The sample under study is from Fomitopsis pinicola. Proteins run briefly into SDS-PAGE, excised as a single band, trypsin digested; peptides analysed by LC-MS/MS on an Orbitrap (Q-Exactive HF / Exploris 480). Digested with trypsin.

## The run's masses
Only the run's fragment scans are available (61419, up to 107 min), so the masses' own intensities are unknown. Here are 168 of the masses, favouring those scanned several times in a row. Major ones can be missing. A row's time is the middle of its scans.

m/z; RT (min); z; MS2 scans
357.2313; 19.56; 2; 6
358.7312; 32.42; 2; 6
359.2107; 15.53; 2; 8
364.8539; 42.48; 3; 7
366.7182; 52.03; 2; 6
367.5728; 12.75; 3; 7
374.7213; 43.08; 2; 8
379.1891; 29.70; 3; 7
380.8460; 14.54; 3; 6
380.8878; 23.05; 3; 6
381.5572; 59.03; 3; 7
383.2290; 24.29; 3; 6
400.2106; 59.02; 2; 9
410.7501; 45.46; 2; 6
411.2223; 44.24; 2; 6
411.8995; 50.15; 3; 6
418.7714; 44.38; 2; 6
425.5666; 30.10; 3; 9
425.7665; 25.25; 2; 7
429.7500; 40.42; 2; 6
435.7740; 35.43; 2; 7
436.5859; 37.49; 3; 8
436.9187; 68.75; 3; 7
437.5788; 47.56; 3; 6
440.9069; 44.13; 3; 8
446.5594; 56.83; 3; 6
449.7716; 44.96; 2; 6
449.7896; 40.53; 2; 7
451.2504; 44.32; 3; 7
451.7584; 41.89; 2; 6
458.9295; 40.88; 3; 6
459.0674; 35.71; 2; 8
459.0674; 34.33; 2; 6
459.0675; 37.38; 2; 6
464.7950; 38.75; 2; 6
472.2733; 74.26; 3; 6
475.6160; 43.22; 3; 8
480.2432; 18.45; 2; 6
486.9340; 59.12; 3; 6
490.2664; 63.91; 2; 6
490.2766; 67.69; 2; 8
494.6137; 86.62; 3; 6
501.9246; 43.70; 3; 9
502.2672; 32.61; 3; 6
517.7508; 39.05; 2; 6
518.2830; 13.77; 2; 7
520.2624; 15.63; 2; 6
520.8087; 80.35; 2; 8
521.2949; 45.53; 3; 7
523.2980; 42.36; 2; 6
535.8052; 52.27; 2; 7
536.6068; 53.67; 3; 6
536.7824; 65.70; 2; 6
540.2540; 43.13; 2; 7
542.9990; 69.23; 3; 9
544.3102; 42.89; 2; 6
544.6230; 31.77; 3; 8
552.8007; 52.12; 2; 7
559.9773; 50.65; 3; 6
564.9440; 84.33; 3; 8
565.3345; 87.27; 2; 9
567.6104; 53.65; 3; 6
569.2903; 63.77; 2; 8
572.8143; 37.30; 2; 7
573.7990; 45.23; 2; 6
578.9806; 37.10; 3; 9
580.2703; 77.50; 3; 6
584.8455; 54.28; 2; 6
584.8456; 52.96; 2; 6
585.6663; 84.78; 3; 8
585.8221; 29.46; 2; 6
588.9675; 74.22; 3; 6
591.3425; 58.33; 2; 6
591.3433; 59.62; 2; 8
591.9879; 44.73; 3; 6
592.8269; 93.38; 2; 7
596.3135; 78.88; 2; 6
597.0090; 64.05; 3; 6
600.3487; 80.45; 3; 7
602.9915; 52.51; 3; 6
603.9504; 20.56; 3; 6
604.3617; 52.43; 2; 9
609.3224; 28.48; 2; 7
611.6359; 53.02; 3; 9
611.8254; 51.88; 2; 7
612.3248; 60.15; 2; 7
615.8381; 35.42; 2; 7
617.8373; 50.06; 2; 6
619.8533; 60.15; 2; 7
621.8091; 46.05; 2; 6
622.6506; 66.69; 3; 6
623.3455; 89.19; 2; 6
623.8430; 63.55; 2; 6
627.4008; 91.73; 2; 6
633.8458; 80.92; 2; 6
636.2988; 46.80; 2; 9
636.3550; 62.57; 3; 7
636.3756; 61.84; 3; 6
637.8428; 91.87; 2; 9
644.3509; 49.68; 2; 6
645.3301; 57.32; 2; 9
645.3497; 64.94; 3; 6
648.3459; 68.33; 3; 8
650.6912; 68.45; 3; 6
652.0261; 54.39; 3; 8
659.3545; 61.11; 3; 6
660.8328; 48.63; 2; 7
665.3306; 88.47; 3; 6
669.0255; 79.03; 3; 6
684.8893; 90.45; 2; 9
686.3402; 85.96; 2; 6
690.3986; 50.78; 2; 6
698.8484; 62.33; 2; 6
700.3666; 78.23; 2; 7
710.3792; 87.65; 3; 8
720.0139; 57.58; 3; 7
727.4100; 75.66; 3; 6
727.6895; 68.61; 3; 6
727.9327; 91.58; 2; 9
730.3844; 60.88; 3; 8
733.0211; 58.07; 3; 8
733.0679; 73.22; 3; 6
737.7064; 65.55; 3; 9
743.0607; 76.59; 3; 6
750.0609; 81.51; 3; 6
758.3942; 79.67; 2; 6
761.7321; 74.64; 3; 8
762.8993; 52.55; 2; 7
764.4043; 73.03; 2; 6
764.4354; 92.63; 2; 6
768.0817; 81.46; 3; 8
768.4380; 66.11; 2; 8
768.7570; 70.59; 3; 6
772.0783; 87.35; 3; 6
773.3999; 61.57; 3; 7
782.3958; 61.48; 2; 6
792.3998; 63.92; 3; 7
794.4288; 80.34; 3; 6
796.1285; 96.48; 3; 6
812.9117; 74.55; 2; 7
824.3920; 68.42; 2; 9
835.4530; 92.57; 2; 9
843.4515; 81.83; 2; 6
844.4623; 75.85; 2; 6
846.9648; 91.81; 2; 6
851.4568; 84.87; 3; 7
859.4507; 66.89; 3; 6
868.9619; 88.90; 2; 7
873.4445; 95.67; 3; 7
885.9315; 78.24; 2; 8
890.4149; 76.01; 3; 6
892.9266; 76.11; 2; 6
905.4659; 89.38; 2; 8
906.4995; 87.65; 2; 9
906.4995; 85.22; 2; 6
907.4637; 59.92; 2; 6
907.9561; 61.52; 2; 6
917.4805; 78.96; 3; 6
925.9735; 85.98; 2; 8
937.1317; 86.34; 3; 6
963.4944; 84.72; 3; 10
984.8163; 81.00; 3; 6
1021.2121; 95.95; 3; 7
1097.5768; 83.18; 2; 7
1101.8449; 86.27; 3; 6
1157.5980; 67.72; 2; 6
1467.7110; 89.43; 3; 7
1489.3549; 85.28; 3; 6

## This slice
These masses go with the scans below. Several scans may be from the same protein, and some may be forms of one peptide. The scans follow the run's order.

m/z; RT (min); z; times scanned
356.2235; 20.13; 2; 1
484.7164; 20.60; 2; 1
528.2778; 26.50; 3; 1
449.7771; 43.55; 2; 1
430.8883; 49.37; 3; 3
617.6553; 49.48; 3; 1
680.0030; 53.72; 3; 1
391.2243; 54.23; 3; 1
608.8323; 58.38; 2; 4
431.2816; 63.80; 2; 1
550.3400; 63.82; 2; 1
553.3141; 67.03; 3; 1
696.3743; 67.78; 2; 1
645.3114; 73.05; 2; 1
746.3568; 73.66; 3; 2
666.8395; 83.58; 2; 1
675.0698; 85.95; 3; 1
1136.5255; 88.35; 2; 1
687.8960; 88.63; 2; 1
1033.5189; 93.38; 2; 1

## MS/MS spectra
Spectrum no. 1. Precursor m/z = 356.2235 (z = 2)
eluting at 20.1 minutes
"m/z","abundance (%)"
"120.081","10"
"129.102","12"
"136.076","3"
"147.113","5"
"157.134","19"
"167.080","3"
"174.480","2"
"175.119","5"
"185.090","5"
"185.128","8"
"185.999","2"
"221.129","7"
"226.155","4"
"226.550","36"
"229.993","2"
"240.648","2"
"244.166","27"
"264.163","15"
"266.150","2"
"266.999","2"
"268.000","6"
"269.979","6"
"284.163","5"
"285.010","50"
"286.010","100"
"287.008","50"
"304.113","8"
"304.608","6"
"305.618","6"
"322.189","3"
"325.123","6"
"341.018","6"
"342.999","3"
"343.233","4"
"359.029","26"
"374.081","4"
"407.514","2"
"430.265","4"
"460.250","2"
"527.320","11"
Leading candidate: LAPSVPK (prob. 99%)
Protein: AMP-dependent synthetase/ligase domain-containing protein (FOMPIDRAFT_1021105, S8G738, Fomitopsis schrenkii)
Fragment ions: 147.113 y1; 244.166 y2; 343.233 y3; 430.265 y4; 527.320 y5; 264.163 y5++; 185.128 b2; 129.102 y1-H2O; 226.155 y2-H2O; 157.134 a2

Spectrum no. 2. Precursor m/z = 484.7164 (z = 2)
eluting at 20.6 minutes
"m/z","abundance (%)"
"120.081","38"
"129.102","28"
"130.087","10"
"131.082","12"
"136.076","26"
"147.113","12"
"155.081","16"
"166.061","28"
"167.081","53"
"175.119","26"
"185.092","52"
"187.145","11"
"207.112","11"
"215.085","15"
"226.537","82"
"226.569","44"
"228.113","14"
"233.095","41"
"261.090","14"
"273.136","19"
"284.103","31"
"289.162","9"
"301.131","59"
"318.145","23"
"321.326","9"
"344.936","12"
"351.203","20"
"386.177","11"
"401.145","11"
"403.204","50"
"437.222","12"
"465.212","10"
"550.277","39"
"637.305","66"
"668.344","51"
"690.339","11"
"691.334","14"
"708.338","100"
Leading candidate: EMASFNNR (prob. 99%)
Protein: UBC core domain-containing protein (FOMPIDRAFT_1145863, S8E8P4, Fomitopsis schrenkii)
Fragment ions: 175.119 y1; 289.162 y2; 403.204 y3; 550.277 y4; 637.305 y5; 708.338 y6; 261.090 b2; 386.177 y3-NH3; 690.339 y6-H2O; 401.145 b4-H2O; 233.095 a2; 120.081 imm(F)

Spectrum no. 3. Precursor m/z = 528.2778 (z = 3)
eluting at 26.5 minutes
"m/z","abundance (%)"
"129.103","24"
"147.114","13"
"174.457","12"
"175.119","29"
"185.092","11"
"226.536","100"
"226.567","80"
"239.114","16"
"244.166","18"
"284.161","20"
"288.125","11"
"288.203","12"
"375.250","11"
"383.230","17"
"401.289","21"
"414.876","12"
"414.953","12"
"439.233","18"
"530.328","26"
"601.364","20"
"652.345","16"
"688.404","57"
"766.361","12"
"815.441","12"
Leading candidate: THTVVNNESAEIIR (prob. 99%)
Protein: GST C-terminal domain-containing protein (FOMPIDRAFT_1022961, S8EBU6, Fomitopsis schrenkii)
Fragment ions: 175.119 y1; 288.203 y2; 401.289 y3; 530.328 y4; 601.364 y5; 688.404 y6; 239.114 b2; 439.233 b4; 652.345 b6

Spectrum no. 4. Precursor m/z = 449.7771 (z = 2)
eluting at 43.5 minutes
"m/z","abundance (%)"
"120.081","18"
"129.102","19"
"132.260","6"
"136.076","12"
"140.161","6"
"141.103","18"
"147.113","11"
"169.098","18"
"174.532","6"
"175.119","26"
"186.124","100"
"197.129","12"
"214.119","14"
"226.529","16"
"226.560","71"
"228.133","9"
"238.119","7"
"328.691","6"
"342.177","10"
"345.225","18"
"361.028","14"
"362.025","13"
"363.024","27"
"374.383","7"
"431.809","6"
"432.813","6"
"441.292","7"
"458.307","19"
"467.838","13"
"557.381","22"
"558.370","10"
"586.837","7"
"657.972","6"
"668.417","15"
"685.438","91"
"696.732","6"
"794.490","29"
Leading candidate: NVQVLGLR (prob. 98%)
Protein: AMP-dependent synthetase/ligase domain-containing protein (FOMPIDRAFT_1021105, S8G738, Fomitopsis schrenkii)
Fragment ions: 175.119 y1; 345.225 y3; 458.307 y4; 557.381 y5; 685.438 y6; 214.119 b2; 342.177 b3; 186.124 a2; 228.133 int VQ

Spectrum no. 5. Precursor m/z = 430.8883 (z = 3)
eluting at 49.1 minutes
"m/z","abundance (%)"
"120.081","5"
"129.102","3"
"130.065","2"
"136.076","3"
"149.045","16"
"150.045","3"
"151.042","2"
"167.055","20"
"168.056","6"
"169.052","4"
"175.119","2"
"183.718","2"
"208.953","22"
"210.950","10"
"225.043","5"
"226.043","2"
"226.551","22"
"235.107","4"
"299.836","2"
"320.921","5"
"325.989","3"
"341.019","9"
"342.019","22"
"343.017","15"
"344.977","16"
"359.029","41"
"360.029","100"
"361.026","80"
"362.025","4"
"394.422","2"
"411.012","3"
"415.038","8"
Leading candidate: none found

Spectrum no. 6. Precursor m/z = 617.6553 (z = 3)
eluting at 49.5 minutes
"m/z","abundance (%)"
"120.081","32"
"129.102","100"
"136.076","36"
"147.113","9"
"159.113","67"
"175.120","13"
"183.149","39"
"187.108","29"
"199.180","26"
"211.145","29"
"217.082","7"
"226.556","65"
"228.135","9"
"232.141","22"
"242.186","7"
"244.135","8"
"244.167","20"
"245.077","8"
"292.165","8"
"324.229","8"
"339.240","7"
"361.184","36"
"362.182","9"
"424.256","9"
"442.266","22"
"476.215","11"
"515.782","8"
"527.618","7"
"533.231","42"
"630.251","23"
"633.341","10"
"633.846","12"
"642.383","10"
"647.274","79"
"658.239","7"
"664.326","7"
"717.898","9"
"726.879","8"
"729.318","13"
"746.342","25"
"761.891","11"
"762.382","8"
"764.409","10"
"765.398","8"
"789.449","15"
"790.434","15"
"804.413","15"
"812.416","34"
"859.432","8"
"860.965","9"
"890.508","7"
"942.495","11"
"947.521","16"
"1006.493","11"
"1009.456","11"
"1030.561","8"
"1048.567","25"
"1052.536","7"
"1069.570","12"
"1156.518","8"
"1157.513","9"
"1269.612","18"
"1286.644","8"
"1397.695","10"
Leading candidate: VQTAADGSFLRPASQFR (prob. 90%)
Protein: GST C-terminal domain-containing protein (FOMPIDRAFT_1022961, S8EBU6, Fomitopsis schrenkii)
Fragment ions: 175.120 y1; 633.341 y11++; 761.891 y14++; 812.416 y15++; 228.135 b2; 765.398 b15++; 120.081 imm(F); 633.846 y11++ iso1
Probably mixed in: SVTGTFTVPTPK/2 at m/z 617.84, with 147.113 y1; 187.108 b2; 244.167 y2; 442.266 y4; 642.383 y6; 789.449 y7; 947.521 y9; 1048.567 y10

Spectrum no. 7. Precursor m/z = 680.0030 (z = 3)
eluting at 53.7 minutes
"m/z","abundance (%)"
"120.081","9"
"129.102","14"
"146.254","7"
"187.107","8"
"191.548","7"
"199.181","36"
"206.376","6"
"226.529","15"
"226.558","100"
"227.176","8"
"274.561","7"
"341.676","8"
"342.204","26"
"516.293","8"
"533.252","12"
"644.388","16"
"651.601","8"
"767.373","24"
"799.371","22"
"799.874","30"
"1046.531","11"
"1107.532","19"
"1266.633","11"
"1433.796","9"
Leading candidate: LIDVPSM[Oxidation]GYSAEDKPFPR (prob. 90%)
Protein: AMP-dependent synthetase/ligase domain-containing protein (FOMPIDRAFT_1021105, S8G738, Fomitopsis schrenkii)
Fragment ions: 516.293 y4; 644.388 y5; 1046.531 y9; 799.371 y14++; 227.176 b2; 342.204 b3; 767.373 y14-CH4SO++; 199.181 a2; 120.081 imm(F); 799.874 y14++ iso1

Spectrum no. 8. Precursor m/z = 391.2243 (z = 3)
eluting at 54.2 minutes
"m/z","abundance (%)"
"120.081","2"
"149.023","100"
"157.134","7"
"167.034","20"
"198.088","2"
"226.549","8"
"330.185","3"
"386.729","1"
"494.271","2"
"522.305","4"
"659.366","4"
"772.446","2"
Leading candidate: AIGSALHSLFR (prob. 90%)
Protein: AMP-dependent synthetase/ligase domain-containing protein (FOMPIDRAFT_1021105, S8G738, Fomitopsis schrenkii)
Fragment ions: 522.305 y4; 659.366 y5; 330.185 y5++; 772.446 y6; 386.729 y6++; 494.271 y9++; 157.134 a2; 120.081 imm(F)

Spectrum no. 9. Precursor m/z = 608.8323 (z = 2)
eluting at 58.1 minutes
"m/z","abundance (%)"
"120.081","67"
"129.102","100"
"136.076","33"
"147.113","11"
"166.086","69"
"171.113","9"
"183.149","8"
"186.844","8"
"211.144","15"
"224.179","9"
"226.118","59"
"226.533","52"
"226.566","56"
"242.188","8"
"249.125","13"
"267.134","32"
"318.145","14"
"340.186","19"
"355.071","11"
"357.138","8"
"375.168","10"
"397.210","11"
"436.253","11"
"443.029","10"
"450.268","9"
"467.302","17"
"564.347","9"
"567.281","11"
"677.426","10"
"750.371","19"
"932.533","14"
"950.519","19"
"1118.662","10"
Leading candidate: KLPQPLEGSTF (prob. 99%)
Protein: UBC core domain-containing protein (FOMPIDRAFT_1145863, S8E8P4, Fomitopsis schrenkii)
Fragment ions: 166.086 y1; 267.134 y2; 750.371 y7; 242.188 b2; 467.302 b4; 564.347 b5; 677.426 b6; 950.519 b9; 249.125 y2-H2O; 224.179 b2-H2O; 450.268 b4-NH3; 932.533 b9-H2O; 340.186 int PLE; 397.210 int PLEG; 436.253 int LPQP; 120.081 imm(F)

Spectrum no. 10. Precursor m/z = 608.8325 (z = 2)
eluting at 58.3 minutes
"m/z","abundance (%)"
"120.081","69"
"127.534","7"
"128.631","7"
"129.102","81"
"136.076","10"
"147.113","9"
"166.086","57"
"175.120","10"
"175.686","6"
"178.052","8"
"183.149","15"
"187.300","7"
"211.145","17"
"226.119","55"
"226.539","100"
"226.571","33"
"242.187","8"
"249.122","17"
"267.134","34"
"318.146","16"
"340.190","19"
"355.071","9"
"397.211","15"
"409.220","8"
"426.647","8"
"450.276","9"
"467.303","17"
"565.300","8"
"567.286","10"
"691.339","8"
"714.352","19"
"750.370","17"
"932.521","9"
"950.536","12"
The same precursor as scan 9 and at about the same time. The peaks in common include scan 9's b2, b4, b9, y1, y2 and y7.
Leading candidate: KLPQPLEGSTF (prob. 90%)
Protein: UBC core domain-containing protein (FOMPIDRAFT_1145863, S8E8P4, Fomitopsis schrenkii)
Fragment ions: 166.086 y1; 267.134 y2; 750.370 y7; 242.187 b2; 467.303 b4; 950.536 b9; 249.122 y2-H2O; 450.276 b4-NH3; 932.521 b9-H2O; 340.190 int PLE; 397.211 int PLEG; 565.300 int PQPLE; 120.081 imm(F)

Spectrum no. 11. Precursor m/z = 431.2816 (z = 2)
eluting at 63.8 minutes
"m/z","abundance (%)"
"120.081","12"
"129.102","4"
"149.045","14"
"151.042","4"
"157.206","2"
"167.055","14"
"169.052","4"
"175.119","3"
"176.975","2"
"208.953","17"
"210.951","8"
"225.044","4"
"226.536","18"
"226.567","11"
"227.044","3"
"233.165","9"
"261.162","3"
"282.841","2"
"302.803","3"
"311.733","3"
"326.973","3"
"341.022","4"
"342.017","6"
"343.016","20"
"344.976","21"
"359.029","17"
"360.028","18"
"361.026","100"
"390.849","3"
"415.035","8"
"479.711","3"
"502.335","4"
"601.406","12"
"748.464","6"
Leading candidate: LFVTIIR (prob. 90%)
Protein: GST C-terminal domain-containing protein (FOMPIDRAFT_1022961, S8EBU6, Fomitopsis schrenkii)
Fragment ions: 175.119 y1; 502.335 y4; 601.406 y5; 748.464 y6; 261.162 b2; 233.165 a2; 120.081 imm(F)

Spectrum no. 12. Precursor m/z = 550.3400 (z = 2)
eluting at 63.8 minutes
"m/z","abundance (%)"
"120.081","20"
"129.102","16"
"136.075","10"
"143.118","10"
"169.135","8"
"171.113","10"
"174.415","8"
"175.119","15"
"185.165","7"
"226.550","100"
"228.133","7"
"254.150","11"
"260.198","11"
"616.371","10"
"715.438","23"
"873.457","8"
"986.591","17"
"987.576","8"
Leading candidate: IGTIVNIELK (prob. 95%)
Protein: RNA-binding domain-containing protein (FOMPIDRAFT_1022013, S8EJI9, Fomitopsis schrenkii)
Fragment ions: 260.198 y2; 616.371 y5; 715.438 y6; 986.591 y9; 171.113 b2; 129.102 y1-H2O; 254.150 b3-H2O; 143.118 a2

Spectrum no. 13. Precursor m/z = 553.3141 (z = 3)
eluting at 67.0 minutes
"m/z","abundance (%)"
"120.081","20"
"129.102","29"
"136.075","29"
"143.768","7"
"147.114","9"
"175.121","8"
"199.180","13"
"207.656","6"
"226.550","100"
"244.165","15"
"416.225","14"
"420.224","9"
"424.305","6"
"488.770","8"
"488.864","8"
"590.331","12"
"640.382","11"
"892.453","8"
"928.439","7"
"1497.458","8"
Leading candidate: KGVLGGGALDTVGIWSK (prob. 90%)
Protein: AMP-dependent synthetase/ligase domain-containing protein (FOMPIDRAFT_1021105, S8G738, Fomitopsis schrenkii)
Fragment ions: 147.114 y1; 420.224 y3; 590.331 y5; 640.382 b8; 129.102 y1-H2O

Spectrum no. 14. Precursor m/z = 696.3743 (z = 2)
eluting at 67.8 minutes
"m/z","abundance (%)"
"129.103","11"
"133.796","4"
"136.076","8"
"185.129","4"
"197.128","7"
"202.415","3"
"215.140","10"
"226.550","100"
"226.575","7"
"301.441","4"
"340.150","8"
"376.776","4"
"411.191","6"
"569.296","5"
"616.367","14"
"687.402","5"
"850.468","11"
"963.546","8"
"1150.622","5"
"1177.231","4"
Leading candidate: ELDALYAPTSAKL (prob. 90%)
Protein: AMP-dependent synthetase/ligase domain-containing protein (FOMPIDRAFT_1021105, S8G738, Fomitopsis schrenkii)
Fragment ions: 616.367 y6; 687.402 y7; 850.468 y8; 963.546 y9; 340.150 b3-H2O; 411.191 b4-H2O; 215.140 a2; 136.076 imm(Y)

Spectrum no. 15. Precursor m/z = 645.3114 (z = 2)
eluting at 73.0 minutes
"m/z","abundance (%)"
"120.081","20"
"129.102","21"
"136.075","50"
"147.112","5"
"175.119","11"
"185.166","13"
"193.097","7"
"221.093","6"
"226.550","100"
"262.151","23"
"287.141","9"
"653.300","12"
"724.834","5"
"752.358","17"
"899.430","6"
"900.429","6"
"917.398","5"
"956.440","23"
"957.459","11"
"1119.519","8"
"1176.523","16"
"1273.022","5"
Leading candidate: IGYGFVEFDSR (prob. 99%)
Protein: RNA-binding domain-containing protein (FOMPIDRAFT_1022013, S8EJI9, Fomitopsis schrenkii)
Fragment ions: 175.119 y1; 262.151 y2; 653.300 y5; 752.358 y6; 899.430 y7; 956.440 y8; 1119.519 y9; 1176.523 y10; 193.097 int GY-CO; 221.093 int GY; 120.081 imm(F); 136.075 imm(Y); 900.429 y7 iso1

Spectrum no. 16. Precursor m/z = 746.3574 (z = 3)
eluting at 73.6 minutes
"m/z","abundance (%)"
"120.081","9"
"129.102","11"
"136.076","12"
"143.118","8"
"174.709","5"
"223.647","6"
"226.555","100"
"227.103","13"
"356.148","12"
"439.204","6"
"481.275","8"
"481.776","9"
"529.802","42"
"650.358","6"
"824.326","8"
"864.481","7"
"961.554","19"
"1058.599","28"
Leading candidate: ITC[Carbamidomethyl]GDNYPEEPPTIQFISR (prob. 90%)
Protein: UBC core domain-containing protein (FOMPIDRAFT_1145863, S8E8P4, Fomitopsis schrenkii)
Fragment ions: 650.358 y5; 864.481 y7; 961.554 y8; 481.275 y8++; 1058.599 y9; 529.802 y9++; 824.326 b7; 227.103 int PE; 120.081 imm(F); 136.076 imm(Y); 481.776 y8++ iso1

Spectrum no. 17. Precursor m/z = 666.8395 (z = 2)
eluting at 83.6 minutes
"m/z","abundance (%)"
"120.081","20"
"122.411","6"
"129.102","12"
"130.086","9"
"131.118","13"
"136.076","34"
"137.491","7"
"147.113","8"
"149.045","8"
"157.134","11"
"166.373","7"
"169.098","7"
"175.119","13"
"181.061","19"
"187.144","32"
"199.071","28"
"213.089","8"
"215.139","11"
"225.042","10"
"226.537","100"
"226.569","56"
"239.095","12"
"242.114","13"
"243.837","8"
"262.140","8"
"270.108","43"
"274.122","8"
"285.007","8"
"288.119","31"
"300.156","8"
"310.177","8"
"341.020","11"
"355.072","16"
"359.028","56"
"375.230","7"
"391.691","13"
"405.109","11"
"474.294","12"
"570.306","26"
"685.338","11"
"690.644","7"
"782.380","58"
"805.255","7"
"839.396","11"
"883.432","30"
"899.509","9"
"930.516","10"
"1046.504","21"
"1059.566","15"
Leading candidate: IC[Carbamidomethyl]EDILDVLDK (prob. 90%)
Protein: 14-3-3 domain-containing protein (FOMPIDRAFT_1031284, S8E5Z7, Fomitopsis schrenkii)
Fragment ions: 147.113 y1; 262.140 y2; 375.230 y3; 474.294 y4; 930.516 y8; 1059.566 y9; 274.122 b2; 129.102 y1-H2O; 130.086 y1-NH3

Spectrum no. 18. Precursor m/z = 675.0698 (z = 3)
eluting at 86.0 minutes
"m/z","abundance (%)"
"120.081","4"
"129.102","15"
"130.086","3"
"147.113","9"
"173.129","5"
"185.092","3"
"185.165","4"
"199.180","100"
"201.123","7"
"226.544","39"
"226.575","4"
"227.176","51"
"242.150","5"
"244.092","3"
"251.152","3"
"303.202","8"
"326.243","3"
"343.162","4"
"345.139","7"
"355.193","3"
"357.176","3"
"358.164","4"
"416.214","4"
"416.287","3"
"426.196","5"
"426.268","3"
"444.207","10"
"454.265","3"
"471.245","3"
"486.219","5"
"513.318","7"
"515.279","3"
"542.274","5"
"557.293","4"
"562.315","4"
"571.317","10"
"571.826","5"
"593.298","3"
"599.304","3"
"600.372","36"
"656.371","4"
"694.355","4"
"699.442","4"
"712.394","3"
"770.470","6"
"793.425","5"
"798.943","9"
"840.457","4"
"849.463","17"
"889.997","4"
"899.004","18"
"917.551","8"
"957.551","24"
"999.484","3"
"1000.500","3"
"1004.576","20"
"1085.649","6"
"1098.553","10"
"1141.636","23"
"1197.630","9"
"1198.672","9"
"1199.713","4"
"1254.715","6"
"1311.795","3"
Leading candidate: LLEDIQILKPTFVAAVPR (prob. 90%)
Protein: AMP-dependent synthetase/ligase domain-containing protein (FOMPIDRAFT_1021105, S8G738, Fomitopsis schrenkii)
Fragment ions: 513.318 y5; 957.551 y9; 1085.649 y10; 1311.795 y12; 899.004 y16++; 227.176 b2; 471.245 b4; 712.394 b6; 889.997 y16-H2O++; 199.180 a2; 242.150 int VAA; 357.176 int DIQ; 358.164 int LED; 486.219 int EDIQ; 120.081 imm(F)

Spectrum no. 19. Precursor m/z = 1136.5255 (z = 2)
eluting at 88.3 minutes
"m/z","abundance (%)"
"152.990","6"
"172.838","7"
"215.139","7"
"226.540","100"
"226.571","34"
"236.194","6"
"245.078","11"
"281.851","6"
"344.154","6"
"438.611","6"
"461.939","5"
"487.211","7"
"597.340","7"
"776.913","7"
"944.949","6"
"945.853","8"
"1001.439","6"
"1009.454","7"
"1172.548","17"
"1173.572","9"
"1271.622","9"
Leading candidate: EIDEVNDWVYDTVNNGVYK (prob. 60%)
Protein: GST C-terminal domain-containing protein (FOMPIDRAFT_1022961, S8EBU6, Fomitopsis schrenkii), if the peptide is right
Fragment ions: 1172.548 y10; 1271.622 y11; 487.211 b4; 1001.439 b8; 215.139 a2

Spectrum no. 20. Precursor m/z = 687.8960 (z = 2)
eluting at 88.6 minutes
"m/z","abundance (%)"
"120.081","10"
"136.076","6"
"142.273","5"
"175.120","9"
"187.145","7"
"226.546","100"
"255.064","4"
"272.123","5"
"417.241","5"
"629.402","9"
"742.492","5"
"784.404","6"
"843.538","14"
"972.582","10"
Leading candidate: TSTLETILVEIR (prob. 99%)
Protein: UBC core domain-containing protein (FOMPIDRAFT_1145863, S8E8P4, Fomitopsis schrenkii)
Fragment ions: 175.120 y1; 417.241 y3; 629.402 y5; 742.492 y6; 843.538 y7; 972.582 y8; 272.123 b3-H2O

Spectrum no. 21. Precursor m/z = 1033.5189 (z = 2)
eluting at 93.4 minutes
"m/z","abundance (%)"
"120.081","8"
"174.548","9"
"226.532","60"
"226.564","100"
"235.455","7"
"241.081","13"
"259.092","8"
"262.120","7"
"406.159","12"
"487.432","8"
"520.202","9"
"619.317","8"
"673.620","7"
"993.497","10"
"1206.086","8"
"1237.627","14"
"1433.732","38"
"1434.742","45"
Leading candidate: [Acetyl]-SEFNIPVPFPEKVDYSR (prob. 90%)
Protein: AMP-dependent synthetase/ligase domain-containing protein (FOMPIDRAFT_1021105, S8G738, Fomitopsis schrenkii)
Fragment ions: 993.497 y8; 1237.627 y10; 619.317 y10++; 1433.732 y12; 259.092 b2; 406.159 b3; 520.202 b4; 241.081 b2-H2O; 120.081 imm(F); 1434.742 y12 iso1

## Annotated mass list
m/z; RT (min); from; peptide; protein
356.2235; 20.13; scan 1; LAPSVPK; AMP-dependent synthetase/ligase domain-containing protein (S8G738)
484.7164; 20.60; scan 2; EMASFNNR; UBC core domain-containing protein (S8E8P4)
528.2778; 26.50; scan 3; THTVVNNESAEIIR; GST C-terminal domain-containing protein (S8EBU6)
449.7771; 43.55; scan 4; NVQVLGLR; AMP-dependent synthetase/ligase domain-containing protein (S8G738)
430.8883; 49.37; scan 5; no label; -
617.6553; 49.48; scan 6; VQTAADGSFLRPASQFR; GST C-terminal domain-containing protein (S8EBU6)
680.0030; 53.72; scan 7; LIDVPSM[Oxidation]GYSAEDKPFPR; AMP-dependent synthetase/ligase domain-containing protein (S8G738)
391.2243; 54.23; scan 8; AIGSALHSLFR; AMP-dependent synthetase/ligase domain-containing protein (S8G738)
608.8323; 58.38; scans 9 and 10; KLPQPLEGSTF; UBC core domain-containing protein (S8E8P4)
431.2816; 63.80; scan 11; LFVTIIR; GST C-terminal domain-containing protein (S8EBU6)
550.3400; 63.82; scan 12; IGTIVNIELK; RNA-binding domain-containing protein (S8EJI9)
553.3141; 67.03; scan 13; KGVLGGGALDTVGIWSK; AMP-dependent synthetase/ligase domain-containing protein (S8G738)
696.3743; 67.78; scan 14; ELDALYAPTSAKL; AMP-dependent synthetase/ligase domain-containing protein (S8G738)
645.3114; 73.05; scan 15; IGYGFVEFDSR; RNA-binding domain-containing protein (S8EJI9)
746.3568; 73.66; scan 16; ITC[Carbamidomethyl]GDNYPEEPPTIQFISR; UBC core domain-containing protein (S8E8P4)
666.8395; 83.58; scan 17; IC[Carbamidomethyl]EDILDVLDK; 14-3-3 domain-containing protein (S8E5Z7)
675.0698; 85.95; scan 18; LLEDIQILKPTFVAAVPR; AMP-dependent synthetase/ligase domain-containing protein (S8G738)
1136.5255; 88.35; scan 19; EIDEVNDWVYDTVNNGVYK (uncertain); GST C-terminal domain-containing protein (S8EBU6), if the peptide is right
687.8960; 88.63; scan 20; TSTLETILVEIR; UBC core domain-containing protein (S8E8P4)
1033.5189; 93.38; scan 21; [Acetyl]-SEFNIPVPFPEKVDYSR; AMP-dependent synthetase/ligase domain-containing protein (S8G738)

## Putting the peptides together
- Scans 1, 4, 7, 8, 13, 14, 18 and 21: 8 peptides of AMP-dependent synthetase/ligase domain-containing protein (FOMPIDRAFT_1021105, S8G738, Fomitopsis schrenkii). These scans cover residues 2-18, 102-129, 185-191, 217-224, 322-339, 464-481 and 670-682 of its 682 residues.
- Scans 2, 9, 10, 16 and 20: 4 peptides of UBC core domain-containing protein (FOMPIDRAFT_1145863, S8E8P4, Fomitopsis schrenkii). These scans cover residues 62-80, 107-118 and 120-138 of its 138 residues.
- Scans 3, 6 and 11: 3 peptides of GST C-terminal domain-containing protein (FOMPIDRAFT_1022961, S8EBU6, Fomitopsis schrenkii). These scans cover residues 51-67, 171-184 and 275-281 of its 357 residues. Scan 19 may belong here too.
- Scans 12 and 15: 2 peptides of RNA-binding domain-containing protein (FOMPIDRAFT_1022013, S8EJI9, Fomitopsis schrenkii). These scans cover residues 113-133 of its 476 residues.